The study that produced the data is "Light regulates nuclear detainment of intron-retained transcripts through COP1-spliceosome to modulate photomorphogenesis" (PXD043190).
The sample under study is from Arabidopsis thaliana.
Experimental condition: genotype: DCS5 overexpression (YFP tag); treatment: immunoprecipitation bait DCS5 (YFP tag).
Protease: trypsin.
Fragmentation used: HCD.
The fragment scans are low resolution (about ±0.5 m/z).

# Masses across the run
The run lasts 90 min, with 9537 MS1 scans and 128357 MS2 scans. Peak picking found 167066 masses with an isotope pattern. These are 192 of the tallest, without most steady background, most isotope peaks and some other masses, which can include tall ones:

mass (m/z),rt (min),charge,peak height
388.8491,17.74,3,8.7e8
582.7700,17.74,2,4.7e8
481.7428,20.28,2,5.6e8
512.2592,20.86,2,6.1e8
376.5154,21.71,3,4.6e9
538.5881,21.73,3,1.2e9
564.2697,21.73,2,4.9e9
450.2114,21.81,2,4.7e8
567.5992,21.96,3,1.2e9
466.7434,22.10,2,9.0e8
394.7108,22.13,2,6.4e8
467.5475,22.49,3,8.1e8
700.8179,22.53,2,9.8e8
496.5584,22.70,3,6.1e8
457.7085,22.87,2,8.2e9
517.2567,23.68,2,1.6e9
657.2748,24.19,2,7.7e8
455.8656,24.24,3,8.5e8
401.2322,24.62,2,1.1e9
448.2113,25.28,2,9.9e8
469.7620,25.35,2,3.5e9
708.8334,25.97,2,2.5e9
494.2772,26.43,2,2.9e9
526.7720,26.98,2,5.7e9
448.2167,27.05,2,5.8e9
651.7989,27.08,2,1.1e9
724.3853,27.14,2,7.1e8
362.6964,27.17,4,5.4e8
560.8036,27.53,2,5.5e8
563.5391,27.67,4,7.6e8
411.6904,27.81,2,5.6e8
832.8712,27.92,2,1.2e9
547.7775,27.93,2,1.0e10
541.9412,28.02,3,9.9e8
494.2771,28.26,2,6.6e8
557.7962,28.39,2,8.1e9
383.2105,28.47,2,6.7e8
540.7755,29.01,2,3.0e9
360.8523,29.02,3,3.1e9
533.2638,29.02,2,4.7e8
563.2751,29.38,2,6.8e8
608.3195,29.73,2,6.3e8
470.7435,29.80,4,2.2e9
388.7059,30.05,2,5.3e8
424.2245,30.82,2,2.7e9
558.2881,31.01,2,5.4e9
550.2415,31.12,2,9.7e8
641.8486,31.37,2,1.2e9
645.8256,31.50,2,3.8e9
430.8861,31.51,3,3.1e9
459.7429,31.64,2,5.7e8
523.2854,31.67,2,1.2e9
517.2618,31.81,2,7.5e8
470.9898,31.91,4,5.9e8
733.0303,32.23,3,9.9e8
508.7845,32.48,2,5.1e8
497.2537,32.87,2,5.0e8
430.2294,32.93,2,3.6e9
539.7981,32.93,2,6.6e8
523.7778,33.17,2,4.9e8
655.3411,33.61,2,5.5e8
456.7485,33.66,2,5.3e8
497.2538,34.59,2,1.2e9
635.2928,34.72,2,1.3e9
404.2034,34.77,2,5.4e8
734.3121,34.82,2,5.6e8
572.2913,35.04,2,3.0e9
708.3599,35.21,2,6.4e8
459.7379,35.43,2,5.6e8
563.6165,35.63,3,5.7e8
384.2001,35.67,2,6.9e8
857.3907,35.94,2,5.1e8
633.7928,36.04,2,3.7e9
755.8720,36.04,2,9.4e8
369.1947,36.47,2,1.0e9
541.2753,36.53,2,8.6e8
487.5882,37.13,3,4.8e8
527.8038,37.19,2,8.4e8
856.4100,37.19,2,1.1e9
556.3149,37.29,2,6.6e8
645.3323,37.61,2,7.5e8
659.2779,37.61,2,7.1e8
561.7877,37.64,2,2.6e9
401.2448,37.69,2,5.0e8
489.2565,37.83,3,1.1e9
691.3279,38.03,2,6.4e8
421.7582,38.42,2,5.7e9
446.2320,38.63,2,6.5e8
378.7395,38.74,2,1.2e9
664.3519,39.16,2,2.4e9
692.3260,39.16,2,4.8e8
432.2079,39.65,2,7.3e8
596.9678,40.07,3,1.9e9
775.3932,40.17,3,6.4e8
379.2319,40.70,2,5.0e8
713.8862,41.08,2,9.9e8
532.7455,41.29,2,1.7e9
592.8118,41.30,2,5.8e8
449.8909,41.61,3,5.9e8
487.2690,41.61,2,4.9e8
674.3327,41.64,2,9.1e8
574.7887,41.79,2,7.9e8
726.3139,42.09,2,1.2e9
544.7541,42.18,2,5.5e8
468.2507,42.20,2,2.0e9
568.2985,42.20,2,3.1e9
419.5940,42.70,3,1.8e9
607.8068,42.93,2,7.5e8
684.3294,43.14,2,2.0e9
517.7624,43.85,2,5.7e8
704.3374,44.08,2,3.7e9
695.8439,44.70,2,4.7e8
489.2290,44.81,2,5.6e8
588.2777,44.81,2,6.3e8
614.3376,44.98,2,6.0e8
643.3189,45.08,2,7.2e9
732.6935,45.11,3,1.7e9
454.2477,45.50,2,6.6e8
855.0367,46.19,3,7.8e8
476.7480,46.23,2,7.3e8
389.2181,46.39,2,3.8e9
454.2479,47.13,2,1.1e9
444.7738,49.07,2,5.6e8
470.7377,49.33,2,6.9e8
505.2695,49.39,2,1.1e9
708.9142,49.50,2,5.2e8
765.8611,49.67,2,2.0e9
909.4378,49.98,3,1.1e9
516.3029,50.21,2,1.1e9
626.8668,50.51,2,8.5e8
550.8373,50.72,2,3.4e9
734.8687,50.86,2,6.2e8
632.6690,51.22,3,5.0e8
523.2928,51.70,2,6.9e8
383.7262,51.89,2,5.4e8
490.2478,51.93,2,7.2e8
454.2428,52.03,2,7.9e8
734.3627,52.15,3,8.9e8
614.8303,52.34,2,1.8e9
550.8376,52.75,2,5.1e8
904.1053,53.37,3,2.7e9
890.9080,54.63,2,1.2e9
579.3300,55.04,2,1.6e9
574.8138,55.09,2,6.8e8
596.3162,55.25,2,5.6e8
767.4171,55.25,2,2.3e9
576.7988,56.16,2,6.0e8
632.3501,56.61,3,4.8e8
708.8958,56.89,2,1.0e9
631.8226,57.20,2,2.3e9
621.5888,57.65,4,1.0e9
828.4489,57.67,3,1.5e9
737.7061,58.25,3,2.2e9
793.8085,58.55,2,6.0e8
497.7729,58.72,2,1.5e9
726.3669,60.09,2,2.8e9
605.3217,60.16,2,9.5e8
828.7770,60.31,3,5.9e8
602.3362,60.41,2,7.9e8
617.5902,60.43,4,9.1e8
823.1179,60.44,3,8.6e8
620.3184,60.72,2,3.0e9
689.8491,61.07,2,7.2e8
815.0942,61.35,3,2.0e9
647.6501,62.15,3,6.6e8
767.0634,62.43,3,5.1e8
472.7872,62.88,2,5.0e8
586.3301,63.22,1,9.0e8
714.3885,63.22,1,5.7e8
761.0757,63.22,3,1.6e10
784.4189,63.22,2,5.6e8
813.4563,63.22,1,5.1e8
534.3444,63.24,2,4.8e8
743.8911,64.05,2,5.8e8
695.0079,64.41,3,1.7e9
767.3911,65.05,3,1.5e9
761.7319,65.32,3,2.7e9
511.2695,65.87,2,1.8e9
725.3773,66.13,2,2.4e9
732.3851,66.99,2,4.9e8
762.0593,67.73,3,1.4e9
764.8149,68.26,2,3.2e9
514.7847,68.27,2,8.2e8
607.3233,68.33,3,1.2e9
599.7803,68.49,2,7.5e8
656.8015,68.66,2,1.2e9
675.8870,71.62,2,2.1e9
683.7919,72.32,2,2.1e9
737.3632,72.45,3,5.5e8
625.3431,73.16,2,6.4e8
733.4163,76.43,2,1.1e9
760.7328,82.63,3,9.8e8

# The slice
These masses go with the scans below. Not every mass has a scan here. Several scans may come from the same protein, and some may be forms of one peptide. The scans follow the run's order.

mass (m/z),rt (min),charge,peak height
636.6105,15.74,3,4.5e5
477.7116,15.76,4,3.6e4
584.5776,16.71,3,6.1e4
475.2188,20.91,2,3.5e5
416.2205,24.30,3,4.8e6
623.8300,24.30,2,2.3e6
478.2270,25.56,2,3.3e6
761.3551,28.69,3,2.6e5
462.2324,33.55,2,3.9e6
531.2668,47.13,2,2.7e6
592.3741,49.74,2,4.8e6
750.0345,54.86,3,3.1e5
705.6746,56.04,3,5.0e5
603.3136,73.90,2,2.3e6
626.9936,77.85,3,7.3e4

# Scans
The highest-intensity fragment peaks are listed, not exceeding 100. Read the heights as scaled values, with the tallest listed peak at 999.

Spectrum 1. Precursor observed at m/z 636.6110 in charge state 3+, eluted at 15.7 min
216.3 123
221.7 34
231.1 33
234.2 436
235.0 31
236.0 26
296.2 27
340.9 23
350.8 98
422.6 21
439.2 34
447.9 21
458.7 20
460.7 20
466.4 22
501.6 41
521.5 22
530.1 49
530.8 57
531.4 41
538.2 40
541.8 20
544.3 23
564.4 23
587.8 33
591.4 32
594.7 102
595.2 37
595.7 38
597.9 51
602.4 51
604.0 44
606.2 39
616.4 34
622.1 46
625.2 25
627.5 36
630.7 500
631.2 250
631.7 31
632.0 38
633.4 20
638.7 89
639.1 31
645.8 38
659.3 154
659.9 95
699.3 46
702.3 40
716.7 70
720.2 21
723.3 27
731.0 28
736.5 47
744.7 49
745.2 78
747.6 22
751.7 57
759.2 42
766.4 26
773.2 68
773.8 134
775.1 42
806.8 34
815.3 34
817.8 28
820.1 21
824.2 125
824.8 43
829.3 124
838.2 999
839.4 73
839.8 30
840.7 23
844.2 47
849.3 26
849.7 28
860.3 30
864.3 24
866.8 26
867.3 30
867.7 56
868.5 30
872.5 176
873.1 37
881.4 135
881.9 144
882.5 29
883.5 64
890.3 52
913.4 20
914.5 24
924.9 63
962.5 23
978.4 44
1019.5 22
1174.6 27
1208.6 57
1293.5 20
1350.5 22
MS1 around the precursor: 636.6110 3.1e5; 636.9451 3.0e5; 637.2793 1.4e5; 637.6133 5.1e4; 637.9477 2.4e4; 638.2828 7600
Peak annotations: [(216.3, "y2-H2O"), (234.2, "y2"), (350.8, "b5(2+)"), (591.4, "y6"), (594.7, "b9(2+)"), (630.7, "p-H2O(3+)"), (659.3, "b10(2+)"), (702.3, "y7-H2O"), (773.8, "b13(2+)"), (829.3, "b14-NH3(2+) or b14-H2O(2+)"), (838.2, "b14(2+)"), (849.3, "y8"), (872.5, "b15-H2O(2+)"), (881.4, "b15(2+)"), (978.4, "y9"), (1208.6, "y11")]
Best candidate: REREETEEEENGGESK
Probability: 0.99
Source protein: Protein EMBRYO DEFECTIVE 514 (EMB514, Q8L557)

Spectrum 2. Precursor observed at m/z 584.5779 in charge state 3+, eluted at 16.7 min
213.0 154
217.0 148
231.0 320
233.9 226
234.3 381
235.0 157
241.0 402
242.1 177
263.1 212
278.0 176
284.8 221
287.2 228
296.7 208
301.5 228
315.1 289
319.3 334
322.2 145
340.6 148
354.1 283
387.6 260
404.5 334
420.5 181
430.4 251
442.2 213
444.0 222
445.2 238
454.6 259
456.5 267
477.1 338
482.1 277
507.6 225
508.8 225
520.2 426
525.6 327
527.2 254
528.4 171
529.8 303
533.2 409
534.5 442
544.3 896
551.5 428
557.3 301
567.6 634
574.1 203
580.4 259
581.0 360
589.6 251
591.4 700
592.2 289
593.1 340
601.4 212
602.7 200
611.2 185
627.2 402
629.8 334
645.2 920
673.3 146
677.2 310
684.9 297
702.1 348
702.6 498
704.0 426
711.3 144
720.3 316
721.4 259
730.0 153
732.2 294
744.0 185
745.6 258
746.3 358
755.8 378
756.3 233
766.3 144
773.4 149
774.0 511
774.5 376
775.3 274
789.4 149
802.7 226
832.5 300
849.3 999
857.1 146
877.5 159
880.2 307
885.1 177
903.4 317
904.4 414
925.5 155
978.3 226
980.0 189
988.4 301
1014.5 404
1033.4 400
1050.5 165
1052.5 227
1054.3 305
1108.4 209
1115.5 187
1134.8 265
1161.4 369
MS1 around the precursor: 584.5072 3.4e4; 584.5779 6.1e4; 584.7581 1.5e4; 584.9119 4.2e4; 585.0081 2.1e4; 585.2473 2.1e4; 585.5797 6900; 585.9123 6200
Against scan 1, the neutral mass is about 156.10 Da lighter. Shared peaks include scan 1's y2, y6, y8 and y9.
Peak annotations: [(234.3, "y2"), (477.1, "y5"), (527.2, "b4-NH3"), (544.3, "b4"), (591.4, "y6"), (645.2, "b5"), (720.3, "y7"), (756.3, "b6-H2O"), (774.5, "b6"), (849.3, "y8"), (903.4, "b7"), (978.3, "y9"), (1161.4, "b9")]
Best candidate: EREETEEEENGGESK
Probability: 0.99
Source protein: Protein EMBRYO DEFECTIVE 514 (EMB514, Q8L557)

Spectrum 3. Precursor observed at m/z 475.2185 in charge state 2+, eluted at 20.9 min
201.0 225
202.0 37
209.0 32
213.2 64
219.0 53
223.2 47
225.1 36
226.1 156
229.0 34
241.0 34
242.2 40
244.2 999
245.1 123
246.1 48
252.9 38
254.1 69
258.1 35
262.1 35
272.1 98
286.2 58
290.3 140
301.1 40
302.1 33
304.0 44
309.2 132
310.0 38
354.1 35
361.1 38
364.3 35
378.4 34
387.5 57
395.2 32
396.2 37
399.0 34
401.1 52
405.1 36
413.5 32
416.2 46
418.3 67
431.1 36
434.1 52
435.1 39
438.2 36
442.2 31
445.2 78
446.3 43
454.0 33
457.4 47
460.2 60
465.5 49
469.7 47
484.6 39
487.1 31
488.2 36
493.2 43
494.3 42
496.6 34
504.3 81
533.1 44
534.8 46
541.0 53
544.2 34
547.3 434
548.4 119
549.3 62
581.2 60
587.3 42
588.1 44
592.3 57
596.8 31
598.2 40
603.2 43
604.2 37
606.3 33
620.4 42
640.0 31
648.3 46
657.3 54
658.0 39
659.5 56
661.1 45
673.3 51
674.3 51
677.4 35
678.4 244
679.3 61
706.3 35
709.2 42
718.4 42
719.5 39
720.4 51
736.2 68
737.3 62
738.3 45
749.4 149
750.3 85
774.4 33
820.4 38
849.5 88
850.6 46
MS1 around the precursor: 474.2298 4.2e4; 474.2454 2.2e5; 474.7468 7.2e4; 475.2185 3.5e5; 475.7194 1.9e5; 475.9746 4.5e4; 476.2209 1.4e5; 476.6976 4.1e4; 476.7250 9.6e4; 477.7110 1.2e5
Peak annotations: [(201.0, "b2"), (226.1, "y2-H2O"), (244.2, "y2 or a3"), (254.1, "b3-H2O"), (272.1, "b3"), (460.2, "y4"), (547.3, "y5"), (548.4, "y5 13C"), (678.4, "y6"), (679.3, "y6 13C"), (706.3, "b7"), (749.4, "y7"), (750.3, "y7 13C"), (820.4, "y8")]
Best candidate: EAAMSTDPK
Probability: 0.99
Source protein: Heat shock 70 kDa protein 14 (HSP70-14, Q9S7C0)

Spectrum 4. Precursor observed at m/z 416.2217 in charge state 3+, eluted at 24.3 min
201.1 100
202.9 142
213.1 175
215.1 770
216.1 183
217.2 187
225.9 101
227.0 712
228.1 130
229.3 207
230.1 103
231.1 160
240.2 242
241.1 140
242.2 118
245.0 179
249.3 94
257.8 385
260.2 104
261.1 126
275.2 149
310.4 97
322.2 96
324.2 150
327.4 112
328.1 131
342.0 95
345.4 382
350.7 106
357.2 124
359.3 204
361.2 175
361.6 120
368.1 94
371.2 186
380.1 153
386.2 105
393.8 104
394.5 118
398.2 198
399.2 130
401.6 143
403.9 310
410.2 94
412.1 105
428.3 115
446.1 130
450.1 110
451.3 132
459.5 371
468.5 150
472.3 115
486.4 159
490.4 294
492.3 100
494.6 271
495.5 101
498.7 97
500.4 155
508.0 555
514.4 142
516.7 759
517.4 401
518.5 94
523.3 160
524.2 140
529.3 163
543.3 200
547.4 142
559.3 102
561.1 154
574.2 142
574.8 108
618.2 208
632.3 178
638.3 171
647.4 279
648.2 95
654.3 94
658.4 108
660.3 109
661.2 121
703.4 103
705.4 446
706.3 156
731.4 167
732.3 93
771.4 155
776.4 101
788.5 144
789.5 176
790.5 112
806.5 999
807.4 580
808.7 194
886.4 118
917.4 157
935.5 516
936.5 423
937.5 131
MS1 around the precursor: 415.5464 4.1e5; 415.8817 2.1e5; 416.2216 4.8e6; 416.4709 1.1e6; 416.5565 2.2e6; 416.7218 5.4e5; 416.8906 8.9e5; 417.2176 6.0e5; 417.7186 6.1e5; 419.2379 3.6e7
Peak annotations: [(215.1, "b2"), (260.2, "y2"), (361.2, "y3"), (403.9, "y7(2+)"), (468.5, "y8(2+)"), (472.3, "y4-H2O"), (490.4, "y4"), (516.7, "y9(2+)"), (705.4, "y6"), (706.3, "y6 13C"), (806.5, "y7"), (807.4, "y7 13C"), (886.4, "b8"), (935.5, "y8")]
Best candidate: VDPETSKETLK
Probability: 0.99
Source protein: Long-chain-fatty-acid--[acyl-carrier-protein] ligase AEE15, chloroplastic (AAE15, Q8W471)

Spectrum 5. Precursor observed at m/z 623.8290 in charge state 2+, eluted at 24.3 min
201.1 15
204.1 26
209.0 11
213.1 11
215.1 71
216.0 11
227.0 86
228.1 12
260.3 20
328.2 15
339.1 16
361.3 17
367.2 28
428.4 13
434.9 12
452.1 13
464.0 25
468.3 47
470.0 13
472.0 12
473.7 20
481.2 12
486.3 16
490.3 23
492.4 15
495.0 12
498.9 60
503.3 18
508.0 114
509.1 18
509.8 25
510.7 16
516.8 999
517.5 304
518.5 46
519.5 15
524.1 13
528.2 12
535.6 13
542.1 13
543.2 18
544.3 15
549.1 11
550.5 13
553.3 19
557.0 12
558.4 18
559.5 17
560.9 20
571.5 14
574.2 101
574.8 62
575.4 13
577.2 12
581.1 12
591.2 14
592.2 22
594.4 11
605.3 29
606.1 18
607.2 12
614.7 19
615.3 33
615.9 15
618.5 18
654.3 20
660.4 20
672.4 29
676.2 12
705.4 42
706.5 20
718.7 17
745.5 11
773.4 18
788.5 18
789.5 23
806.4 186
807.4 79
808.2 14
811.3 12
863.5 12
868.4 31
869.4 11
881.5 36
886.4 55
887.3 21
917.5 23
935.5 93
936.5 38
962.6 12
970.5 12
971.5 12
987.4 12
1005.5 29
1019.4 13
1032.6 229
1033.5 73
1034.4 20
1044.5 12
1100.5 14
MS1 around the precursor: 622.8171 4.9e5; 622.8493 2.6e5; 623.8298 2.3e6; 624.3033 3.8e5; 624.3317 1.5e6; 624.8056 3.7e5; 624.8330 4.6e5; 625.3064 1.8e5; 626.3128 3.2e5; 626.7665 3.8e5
Same neutral mass as scan 4, at another charge and at about the same time. Shared peaks include scan 4's b8, y2, y4, y6, y7, y8, y8(2+) and y9(2+).
Peak annotations: [(215.1, "b2"), (260.3, "y2"), (468.3, "y8(2+)"), (490.3, "y4"), (508.0, "y9-H2O(2+)"), (516.8, "y9(2+)"), (574.2, "y10(2+)"), (705.4, "y6"), (706.5, "y6 13C"), (789.5, "y7-NH3"), (806.4, "y7"), (807.4, "y7 13C"), (868.4, "b8-H2O"), (886.4, "b8"), (887.3, "b8 13C"), (917.5, "y8-H2O"), (935.5, "y8"), (936.5, "y8 13C"), (1032.6, "y9"), (1033.5, "y9 13C")]
Best candidate: VDPETSKETLK
Probability: 0.99
Source protein: Long-chain-fatty-acid--[acyl-carrier-protein] ligase AEE15, chloroplastic (AAE15, Q8W471)

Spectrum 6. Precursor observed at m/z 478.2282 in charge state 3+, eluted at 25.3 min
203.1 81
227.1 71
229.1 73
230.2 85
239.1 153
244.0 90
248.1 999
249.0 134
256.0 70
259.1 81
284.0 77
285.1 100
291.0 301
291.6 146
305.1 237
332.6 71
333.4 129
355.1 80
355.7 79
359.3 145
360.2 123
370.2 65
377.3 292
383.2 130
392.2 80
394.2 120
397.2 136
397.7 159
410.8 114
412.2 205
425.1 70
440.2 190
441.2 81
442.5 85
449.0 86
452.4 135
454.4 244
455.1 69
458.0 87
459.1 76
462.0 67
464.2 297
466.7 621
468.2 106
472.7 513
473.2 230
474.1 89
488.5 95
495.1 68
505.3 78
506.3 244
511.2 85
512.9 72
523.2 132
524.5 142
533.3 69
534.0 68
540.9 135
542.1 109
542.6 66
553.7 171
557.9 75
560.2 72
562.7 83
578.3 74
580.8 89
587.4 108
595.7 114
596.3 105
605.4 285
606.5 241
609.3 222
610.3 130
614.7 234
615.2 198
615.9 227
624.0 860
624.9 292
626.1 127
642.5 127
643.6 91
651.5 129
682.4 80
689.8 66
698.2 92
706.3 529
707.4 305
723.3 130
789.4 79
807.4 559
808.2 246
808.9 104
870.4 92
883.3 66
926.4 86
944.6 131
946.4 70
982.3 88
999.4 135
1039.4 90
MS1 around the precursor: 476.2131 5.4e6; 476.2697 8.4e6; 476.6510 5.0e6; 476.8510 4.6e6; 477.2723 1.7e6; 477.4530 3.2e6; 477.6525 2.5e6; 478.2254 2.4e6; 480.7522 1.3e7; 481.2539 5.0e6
Peak annotations: [(230.2, "y2-H2O"), (248.1, "y2"), (370.2, "b4-H2O"), (377.3, "y3"), (464.2, "b9(2+)"), (472.7, "y8(2+)"), (506.3, "y4"), (523.2, "y9(2+)"), (557.9, "y10-H2O(2+)"), (605.4, "y5"), (624.0, "y12(2+)"), (706.3, "y6"), (707.4, "y6 13C"), (789.4, "y7-H2O"), (807.4, "y7"), (808.2, "y7 13C")]
Best candidate: WGGSTHTTVEETK
Probability: 0.99
Source protein: MA3 DOMAIN-CONTAINING TRANSLATION REGULATORY FACTOR 1 (MRF1, Q94BR1)

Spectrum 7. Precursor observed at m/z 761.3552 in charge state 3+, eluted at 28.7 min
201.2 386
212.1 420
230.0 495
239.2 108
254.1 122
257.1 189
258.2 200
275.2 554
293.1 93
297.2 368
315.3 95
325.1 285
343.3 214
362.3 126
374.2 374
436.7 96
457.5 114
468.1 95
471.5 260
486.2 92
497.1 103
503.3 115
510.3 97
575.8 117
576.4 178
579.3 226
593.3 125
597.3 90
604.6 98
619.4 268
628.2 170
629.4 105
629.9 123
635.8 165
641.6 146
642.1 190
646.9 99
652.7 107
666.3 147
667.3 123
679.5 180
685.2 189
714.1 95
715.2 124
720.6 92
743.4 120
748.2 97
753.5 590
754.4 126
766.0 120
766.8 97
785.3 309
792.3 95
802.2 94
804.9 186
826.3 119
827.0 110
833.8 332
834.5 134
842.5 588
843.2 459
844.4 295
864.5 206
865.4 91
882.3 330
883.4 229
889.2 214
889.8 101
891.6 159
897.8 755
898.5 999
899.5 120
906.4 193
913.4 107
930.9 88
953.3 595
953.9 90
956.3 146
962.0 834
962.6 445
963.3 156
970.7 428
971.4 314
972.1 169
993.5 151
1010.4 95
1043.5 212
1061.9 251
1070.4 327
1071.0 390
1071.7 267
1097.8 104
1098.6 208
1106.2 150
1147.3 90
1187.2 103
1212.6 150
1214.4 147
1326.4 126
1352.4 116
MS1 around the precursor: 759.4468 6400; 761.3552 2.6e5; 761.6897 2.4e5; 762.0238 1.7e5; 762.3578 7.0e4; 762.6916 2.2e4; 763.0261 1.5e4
Peak annotations: [(212.1, "b3-H2O"), (230.0, "b3"), (257.1, "y2-H2O"), (275.2, "y2"), (325.1, "b4-H2O"), (374.2, "y3"), (486.2, "y4-NH3"), (503.3, "y4"), (593.3, "b12(2+)"), (666.3, "y5"), (785.3, "y13(2+)"), (842.5, "y15(2+)"), (882.3, "y7"), (883.4, "y7 13C"), (906.4, "y16(2+)"), (970.7, "y17(2+)"), (1010.4, "y8"), (1071.0, "y19(2+)"), (1106.2, "y20(2+)"), (1326.4, "y11")]
Best candidate: AASLQQGGDKNDSQESYEVQK
Probability: 0.99
Source protein: AT3G11560 protein (At3g11560, Q8H0W4)

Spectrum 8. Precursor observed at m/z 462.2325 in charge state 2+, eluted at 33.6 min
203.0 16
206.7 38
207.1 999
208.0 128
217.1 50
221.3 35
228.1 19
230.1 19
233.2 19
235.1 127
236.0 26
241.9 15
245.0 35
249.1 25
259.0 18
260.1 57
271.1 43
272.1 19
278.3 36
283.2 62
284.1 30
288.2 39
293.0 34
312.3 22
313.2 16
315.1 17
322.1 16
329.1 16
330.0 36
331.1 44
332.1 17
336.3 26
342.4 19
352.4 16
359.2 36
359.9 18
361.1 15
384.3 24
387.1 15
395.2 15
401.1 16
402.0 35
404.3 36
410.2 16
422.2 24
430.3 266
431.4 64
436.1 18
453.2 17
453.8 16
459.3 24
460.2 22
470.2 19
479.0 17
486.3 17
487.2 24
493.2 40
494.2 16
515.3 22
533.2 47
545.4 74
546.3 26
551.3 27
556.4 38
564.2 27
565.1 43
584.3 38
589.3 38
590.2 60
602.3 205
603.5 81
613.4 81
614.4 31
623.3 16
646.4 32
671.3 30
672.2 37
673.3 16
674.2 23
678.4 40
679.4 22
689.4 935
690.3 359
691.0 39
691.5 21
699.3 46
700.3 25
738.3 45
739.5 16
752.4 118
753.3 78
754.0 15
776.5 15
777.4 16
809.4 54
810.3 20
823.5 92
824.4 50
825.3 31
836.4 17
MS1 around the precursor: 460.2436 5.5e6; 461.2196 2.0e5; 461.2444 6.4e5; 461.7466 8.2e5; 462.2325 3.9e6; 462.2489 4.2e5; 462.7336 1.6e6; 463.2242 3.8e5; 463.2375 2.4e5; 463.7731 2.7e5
Peak annotations: [(207.1, "a2"), (217.1, "b2-H2O"), (235.1, "b2"), (288.2, "y2"), (359.2, "y3"), (430.3, "y4"), (431.4, "y4 13C"), (545.4, "y5"), (546.3, "y5 13C"), (584.3, "y6-H2O"), (602.3, "y6"), (603.5, "y6 13C"), (671.3, "y7-H2O"), (689.4, "y7"), (690.3, "y7 13C")]
Best candidate: SFSGDAALR
Probability: 0.99
Source protein: Long-chain-fatty-acid--[acyl-carrier-protein] ligase AEE15, chloroplastic (AAE15, Q8W471)

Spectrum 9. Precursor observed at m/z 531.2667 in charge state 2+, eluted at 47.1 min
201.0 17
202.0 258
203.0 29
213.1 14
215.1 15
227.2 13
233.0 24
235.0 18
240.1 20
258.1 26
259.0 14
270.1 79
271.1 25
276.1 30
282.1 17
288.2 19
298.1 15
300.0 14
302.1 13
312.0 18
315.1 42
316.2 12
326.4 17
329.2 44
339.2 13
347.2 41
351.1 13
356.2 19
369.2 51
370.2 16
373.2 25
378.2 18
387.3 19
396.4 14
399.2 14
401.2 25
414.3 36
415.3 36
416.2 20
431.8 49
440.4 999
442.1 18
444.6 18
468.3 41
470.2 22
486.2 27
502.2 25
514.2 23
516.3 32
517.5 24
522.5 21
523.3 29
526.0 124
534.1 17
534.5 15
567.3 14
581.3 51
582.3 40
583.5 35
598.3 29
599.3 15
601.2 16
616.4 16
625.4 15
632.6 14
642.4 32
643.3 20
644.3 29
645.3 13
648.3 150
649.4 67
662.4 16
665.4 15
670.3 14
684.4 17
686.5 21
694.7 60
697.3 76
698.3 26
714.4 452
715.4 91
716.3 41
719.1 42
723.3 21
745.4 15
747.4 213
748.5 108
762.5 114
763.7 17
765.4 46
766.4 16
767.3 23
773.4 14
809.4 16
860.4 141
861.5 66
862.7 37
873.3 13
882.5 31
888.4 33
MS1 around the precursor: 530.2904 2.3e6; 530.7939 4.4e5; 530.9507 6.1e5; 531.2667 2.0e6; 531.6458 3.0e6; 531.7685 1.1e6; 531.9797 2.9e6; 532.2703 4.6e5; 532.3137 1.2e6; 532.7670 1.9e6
Peak annotations: [(202.0, "b2"), (276.1, "y2"), (315.1, "b3"), (329.2, "y3-H2O"), (347.2, "y3"), (414.3, "b4"), (516.3, "y4-NH3"), (648.3, "y5"), (649.4, "y5 13C"), (697.3, "b6-H2O"), (715.4, "b6"), (716.3, "b6 13C"), (747.4, "y6"), (748.5, "y6 13C"), (860.4, "y7"), (861.5, "y7 13C")]
Best candidate: SNIVDWAEK
Probability: 0.98
Source protein: SEC1 family transport protein SLY1 (SLY1, Q9SL48)

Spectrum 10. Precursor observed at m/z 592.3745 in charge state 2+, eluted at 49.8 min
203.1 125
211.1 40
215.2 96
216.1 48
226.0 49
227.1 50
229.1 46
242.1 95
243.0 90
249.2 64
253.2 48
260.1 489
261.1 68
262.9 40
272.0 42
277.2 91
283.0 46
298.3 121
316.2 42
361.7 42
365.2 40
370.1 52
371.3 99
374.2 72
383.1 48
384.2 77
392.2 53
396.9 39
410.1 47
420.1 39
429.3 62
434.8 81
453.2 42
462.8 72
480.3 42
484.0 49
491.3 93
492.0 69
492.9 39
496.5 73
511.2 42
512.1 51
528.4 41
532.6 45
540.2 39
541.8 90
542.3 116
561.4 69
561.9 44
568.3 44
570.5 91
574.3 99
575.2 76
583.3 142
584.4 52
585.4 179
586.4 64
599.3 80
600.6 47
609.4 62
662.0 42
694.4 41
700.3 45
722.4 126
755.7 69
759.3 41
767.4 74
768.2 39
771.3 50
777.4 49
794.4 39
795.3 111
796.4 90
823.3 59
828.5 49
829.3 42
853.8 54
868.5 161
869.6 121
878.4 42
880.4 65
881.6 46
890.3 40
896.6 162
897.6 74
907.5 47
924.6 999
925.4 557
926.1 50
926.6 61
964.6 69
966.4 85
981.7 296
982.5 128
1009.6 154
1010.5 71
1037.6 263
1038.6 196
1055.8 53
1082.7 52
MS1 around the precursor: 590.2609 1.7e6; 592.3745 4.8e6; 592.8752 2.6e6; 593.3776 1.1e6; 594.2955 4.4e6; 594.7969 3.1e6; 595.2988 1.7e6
Peak annotations: [(203.1, "b2"), (242.1, "y2-H2O"), (260.1, "y2"), (298.3, "b3-H2O"), (316.2, "b3"), (371.3, "y3-H2O"), (429.3, "b4"), (434.8, "y7(2+)"), (491.3, "y8(2+)"), (542.3, "y9(2+)"), (583.3, "p-H2O(2+)"), (585.4, "b5"), (586.4, "b5 13C"), (599.3, "y5"), (777.4, "b7-H2O"), (868.5, "y7"), (896.6, "a8"), (907.5, "b8-NH3"), (924.6, "b8"), (925.4, "b8 13C"), (964.6, "y8-NH3"), (981.7, "y8"), (982.5, "y8 13C"), (1009.6, "a9"), (1037.6, "b9"), (1038.6, "b9 13C"), (1082.7, "y9")]
Best candidate: TTLLRPIELK
Probability: 0.99
Source protein: Probable inactive ATP-dependent zinc metalloprotease FTSHI 5, chloroplastic (FTSHI5, F4J3N2)

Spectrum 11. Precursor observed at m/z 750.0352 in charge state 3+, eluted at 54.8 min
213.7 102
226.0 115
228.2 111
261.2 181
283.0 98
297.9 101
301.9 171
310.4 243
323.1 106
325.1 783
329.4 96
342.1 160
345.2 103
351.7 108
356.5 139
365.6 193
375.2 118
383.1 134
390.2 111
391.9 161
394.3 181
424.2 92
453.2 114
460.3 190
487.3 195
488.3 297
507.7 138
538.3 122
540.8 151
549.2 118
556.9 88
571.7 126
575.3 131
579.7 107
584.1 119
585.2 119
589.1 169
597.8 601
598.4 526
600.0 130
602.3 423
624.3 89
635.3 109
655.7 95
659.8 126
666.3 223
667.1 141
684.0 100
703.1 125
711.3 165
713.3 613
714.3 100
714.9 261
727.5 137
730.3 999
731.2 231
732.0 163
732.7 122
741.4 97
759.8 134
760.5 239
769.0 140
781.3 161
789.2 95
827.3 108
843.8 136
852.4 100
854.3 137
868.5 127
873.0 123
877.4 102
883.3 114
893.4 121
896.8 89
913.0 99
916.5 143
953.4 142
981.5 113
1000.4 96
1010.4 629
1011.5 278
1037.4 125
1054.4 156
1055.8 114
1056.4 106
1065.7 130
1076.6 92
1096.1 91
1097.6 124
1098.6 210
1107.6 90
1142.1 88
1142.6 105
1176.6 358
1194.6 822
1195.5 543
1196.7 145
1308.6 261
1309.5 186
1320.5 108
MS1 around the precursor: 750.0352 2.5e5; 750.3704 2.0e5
Peak annotations: [(261.2, "b2"), (375.2, "b3"), (488.3, "b4"), (538.3, "y4"), (549.2, "y10(2+)"), (597.8, "y11(2+)"), (602.3, "b5"), (711.3, "y13(2+)"), (713.3, "b6-NH3"), (714.3, "b6-NH3 13C"), (730.3, "b6"), (731.2, "b6 13C"), (759.8, "y14(2+)"), (781.3, "y6"), (827.3, "b7"), (852.4, "y7"), (953.4, "y8"), (1010.4, "y9"), (1011.5, "y9 13C"), (1054.4, "b9"), (1097.6, "y10"), (1194.6, "y11"), (1195.5, "y11 13C"), (1308.6, "y12"), (1309.5, "y12 13C")]
Best candidate: M(+15.99)LNLNQPLNPSGTANEEVYK
Probability: 0.99
Source protein: SEC1 family transport protein SLY1 (SLY1, Q9SL48)

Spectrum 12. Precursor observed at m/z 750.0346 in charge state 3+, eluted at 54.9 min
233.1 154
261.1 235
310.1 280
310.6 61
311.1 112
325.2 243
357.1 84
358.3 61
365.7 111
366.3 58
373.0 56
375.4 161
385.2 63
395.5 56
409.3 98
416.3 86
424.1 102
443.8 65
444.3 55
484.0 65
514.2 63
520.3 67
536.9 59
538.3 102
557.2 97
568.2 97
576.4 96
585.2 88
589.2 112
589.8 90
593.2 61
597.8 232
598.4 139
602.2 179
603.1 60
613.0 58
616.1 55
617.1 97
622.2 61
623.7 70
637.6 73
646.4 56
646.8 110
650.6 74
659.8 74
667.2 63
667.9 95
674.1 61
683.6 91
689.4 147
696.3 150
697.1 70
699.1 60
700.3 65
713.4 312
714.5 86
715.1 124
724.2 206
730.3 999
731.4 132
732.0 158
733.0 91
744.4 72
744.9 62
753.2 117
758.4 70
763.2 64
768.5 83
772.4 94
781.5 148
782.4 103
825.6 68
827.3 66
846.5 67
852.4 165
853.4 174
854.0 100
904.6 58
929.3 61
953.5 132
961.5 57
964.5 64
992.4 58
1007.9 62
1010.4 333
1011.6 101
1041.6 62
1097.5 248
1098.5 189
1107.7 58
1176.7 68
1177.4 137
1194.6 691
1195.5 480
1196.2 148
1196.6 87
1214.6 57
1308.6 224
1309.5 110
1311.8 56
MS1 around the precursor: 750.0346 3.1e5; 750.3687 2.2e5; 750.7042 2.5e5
Same precursor as scan 11 and at about the same time. Recurring here: scan 11's y6, y7, y8, y9, y10, y11, y11(2+) and y12.
Peak annotations: [(233.1, "a2"), (261.1, "b2"), (310.1, "y2"), (409.3, "y3"), (520.3, "y4-H2O"), (538.3, "y4"), (576.4, "b10(2+)"), (585.2, "b5-NH3"), (597.8, "y11(2+)"), (602.2, "b5"), (603.1, "b5 13C"), (713.4, "b6-NH3"), (714.5, "b6-NH3 13C"), (730.3, "b6"), (731.4, "b6 13C"), (781.5, "y6"), (827.3, "b7"), (852.4, "y7"), (953.5, "y8"), (992.4, "y9-H2O"), (1010.4, "y9"), (1011.6, "y9 13C"), (1097.5, "y10"), (1098.5, "y10 13C"), (1194.6, "y11"), (1195.5, "y11 13C"), (1308.6, "y12"), (1309.5, "y12 13C")]
Best candidate: M(+15.99)LNLNQPLNPSGTANEEVYK
Probability: 0.99
Source protein: SEC1 family transport protein SLY1 (SLY1, Q9SL48)

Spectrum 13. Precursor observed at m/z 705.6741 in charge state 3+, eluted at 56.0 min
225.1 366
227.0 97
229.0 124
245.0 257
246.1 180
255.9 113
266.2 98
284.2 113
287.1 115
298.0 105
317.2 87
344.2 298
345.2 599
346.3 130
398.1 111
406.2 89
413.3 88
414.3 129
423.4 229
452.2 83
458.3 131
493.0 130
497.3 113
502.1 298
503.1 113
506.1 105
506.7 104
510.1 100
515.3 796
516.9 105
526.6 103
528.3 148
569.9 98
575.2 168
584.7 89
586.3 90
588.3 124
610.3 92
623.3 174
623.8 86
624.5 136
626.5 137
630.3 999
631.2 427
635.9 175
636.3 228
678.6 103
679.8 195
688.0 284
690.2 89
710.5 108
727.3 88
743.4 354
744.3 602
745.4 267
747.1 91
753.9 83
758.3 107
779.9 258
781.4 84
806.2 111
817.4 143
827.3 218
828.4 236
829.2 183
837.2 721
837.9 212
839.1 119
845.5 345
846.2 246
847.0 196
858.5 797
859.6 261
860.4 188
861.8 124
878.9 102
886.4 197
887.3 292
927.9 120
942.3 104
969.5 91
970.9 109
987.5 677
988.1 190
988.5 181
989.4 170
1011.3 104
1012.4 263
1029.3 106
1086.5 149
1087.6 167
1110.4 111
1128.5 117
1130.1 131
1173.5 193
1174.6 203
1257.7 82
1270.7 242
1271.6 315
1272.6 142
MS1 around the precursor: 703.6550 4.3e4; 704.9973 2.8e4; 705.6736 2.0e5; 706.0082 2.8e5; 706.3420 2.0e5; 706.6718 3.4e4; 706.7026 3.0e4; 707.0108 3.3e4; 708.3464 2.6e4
Peak annotations: [(225.1, "b2"), (246.1, "y2"), (345.2, "y3"), (423.4, "b7(2+)"), (458.3, "y4"), (497.3, "y5-H2O"), (502.1, "b4"), (503.1, "b4 13C"), (515.3, "y5"), (630.3, "b5 or y6"), (635.9, "y12(2+)"), (727.3, "b6-NH3"), (744.3, "b6"), (745.4, "b6 13C"), (817.4, "a7"), (828.4, "b7-NH3"), (845.5, "b7"), (858.5, "y8"), (859.6, "y8 13C"), (970.9, "b18(2+)"), (987.5, "y9"), (1086.5, "y10"), (1128.5, "b10"), (1270.7, "y12")]
Best candidate: SHNYQNTPSVEDLDGLVAR
Probability: 0.99
Source protein: Bifunctional 3-dehydroquinate dehydratase/shikimate dehydrogenase, chloroplastic (EMB3004, Q9SQT8)

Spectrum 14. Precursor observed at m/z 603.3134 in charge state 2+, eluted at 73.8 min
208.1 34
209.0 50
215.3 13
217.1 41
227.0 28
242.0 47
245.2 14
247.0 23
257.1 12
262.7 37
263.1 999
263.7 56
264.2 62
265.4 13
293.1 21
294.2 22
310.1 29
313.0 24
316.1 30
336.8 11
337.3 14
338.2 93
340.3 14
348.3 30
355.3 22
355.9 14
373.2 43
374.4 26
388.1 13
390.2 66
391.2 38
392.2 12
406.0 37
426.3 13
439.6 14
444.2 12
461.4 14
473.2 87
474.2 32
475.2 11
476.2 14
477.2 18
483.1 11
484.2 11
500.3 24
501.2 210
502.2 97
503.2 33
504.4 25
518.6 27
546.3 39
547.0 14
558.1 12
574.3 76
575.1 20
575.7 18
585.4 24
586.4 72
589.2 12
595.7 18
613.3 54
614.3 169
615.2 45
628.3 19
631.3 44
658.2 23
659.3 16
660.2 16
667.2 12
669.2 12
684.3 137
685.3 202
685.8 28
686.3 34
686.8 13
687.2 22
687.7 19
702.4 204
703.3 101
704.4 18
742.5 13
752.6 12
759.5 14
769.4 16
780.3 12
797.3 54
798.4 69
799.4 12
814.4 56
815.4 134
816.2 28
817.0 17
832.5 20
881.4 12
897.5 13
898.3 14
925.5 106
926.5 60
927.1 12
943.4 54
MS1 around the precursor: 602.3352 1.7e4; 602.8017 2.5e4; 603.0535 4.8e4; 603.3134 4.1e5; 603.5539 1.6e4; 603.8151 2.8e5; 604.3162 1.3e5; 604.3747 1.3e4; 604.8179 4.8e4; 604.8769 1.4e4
Peak annotations: [(208.1, "b2-H2O"), (209.0, "b2-NH3"), (263.1, "y2"), (338.2, "b3-NH3"), (355.3, "b3"), (373.2, "y3-H2O"), (500.3, "b4-H2O"), (501.2, "b4-NH3"), (613.3, "b5-H2O"), (614.3, "b5-NH3"), (615.2, "b5-NH3 13C"), (631.3, "b5"), (684.3, "b6-H2O"), (685.3, "b6-NH3"), (702.4, "b6"), (703.3, "b6 13C"), (797.3, "b7-H2O"), (798.4, "b7-NH3"), (799.4, "b7-NH3 13C"), (815.4, "b7"), (816.2, "b7 13C"), (925.5, "b8-H2O"), (943.4, "b8")]
Best candidate: QPEYLAIQPF
Probability: 0.99
Source protein: Glutathione S-transferase F10 (GSTF10, P42761)

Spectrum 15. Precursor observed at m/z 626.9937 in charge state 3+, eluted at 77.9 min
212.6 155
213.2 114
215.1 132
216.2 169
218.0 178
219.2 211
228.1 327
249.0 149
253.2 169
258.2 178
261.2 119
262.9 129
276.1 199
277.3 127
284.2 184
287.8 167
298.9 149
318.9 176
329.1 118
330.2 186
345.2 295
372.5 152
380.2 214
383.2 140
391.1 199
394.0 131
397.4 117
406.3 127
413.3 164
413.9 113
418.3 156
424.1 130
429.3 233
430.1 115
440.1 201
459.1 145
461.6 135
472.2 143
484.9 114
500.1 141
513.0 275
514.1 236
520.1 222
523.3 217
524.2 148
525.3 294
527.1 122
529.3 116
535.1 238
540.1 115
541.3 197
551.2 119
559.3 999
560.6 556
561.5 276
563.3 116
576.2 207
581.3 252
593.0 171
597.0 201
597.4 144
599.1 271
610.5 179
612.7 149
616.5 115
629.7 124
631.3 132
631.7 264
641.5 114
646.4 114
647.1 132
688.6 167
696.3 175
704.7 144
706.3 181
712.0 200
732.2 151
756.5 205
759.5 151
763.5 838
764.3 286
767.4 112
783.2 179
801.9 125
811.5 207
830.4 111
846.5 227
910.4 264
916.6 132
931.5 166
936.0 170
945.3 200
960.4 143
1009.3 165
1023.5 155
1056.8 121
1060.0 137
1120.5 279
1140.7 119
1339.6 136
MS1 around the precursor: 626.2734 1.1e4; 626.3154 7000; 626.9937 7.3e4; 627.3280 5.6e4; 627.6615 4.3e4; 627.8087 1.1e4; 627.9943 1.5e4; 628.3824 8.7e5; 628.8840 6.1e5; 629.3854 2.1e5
Peak annotations: [(215.1, "b2"), (258.2, "y2-H2O"), (276.1, "y2"), (329.1, "b3"), (391.1, "y3"), (523.3, "b5-H2O"), (541.3, "b5 or y5-H2O"), (559.3, "y5"), (560.6, "y10(2+)"), (706.3, "y6"), (759.5, "b7"), (763.5, "y7"), (764.3, "y7 13C"), (910.4, "y8"), (1023.5, "y9"), (1120.5, "y10")]
Best candidate: TLNIVFAPLM(+15.99)GFPADEK
Probability: 0.99
Source protein: Glutathione S-transferase F10 (GSTF10, P42761)

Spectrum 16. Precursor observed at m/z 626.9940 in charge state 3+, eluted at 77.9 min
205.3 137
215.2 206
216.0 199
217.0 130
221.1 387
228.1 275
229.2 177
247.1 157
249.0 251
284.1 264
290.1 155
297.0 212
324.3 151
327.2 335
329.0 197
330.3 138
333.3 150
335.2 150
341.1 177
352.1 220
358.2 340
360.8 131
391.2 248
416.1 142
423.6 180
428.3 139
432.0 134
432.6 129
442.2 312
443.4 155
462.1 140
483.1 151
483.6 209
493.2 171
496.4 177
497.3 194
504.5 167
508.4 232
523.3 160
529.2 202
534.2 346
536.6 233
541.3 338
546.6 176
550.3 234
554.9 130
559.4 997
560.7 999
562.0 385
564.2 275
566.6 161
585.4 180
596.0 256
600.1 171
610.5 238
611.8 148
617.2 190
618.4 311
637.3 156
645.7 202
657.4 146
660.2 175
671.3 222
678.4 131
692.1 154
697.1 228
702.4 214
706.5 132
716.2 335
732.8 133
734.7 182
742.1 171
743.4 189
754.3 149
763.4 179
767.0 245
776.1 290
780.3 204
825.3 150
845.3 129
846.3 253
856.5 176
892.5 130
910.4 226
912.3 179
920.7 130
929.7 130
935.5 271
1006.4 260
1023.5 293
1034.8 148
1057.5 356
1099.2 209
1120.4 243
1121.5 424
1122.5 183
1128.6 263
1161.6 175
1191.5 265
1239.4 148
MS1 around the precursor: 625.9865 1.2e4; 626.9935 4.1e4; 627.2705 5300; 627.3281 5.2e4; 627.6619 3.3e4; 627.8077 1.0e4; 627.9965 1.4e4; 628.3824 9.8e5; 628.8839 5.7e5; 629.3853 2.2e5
The same precursor as scan 15 and at about the same time. Shared peaks include that scan's b2, y3, y7, y8, y9, y10 and y10(2+).
Peak annotations: [(215.2, "b2"), (391.2, "y3"), (442.2, "b4"), (462.1, "y4"), (523.3, "b5-H2O"), (541.3, "b5"), (560.7, "y10(2+)"), (671.3, "b6-NH3"), (763.4, "y7"), (776.1, "y14(2+)"), (856.5, "b8"), (910.4, "y8"), (1023.5, "y9"), (1120.4, "y10"), (1191.5, "y11")]
Best candidate: TLNIVFAPLM(+15.99)GFPADEK
Probability: 0.99
Source protein: Glutathione S-transferase F10 (GSTF10, P42761)

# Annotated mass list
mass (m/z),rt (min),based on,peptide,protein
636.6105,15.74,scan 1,REREETEEEENGGESK,EMB514
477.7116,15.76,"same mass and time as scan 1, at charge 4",REREETEEEENGGESK,EMB514
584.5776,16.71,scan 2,EREETEEEENGGESK,EMB514
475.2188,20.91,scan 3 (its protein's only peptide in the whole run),EAAMSTDPK,HSP70-14 (rests on one peptide)
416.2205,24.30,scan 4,VDPETSKETLK,AAE15
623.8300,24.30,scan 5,VDPETSKETLK,AAE15
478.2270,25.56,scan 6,WGGSTHTTVEETK,MRF1
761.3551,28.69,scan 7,AASLQQGGDKNDSQESYEVQK,AT3G11560 protein (Q8H0W4)
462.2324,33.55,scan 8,SFSGDAALR,AAE15
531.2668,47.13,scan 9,SNIVDWAEK,SLY1
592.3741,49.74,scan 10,TTLLRPIELK,FTSHI5
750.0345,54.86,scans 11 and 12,M(+15.99)LNLNQPLNPSGTANEEVYK,SLY1
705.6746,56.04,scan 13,SHNYQNTPSVEDLDGLVAR,EMB3004
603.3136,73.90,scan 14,QPEYLAIQPF,GSTF10
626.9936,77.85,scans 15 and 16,TLNIVFAPLM(+15.99)GFPADEK,GSTF10

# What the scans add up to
- Scans 1 and 2: 2 peptides of Protein EMBRYO DEFECTIVE 514 (EMB514, Q8L557). These scans cover residues 39-54 of its 202 residues.
- Scans 4, 5 and 8: 2 peptides of Long-chain-fatty-acid--[acyl-carrier-protein] ligase AEE15, chloroplastic (AAE15, Q8W471). These scans cover residues 84-92 and 658-668 of its 727 residues.
- Scans 9, 11 and 12: 2 peptides of SEC1 family transport protein SLY1 (SLY1, Q9SL48). These scans cover residues 16-35 and 482-490 of its 627 residues.
- Scans 14, 15 and 16: 2 peptides of Glutathione S-transferase F10 (GSTF10, P42761). These scans cover residues 41-50 and 114-130 of its 215 residues.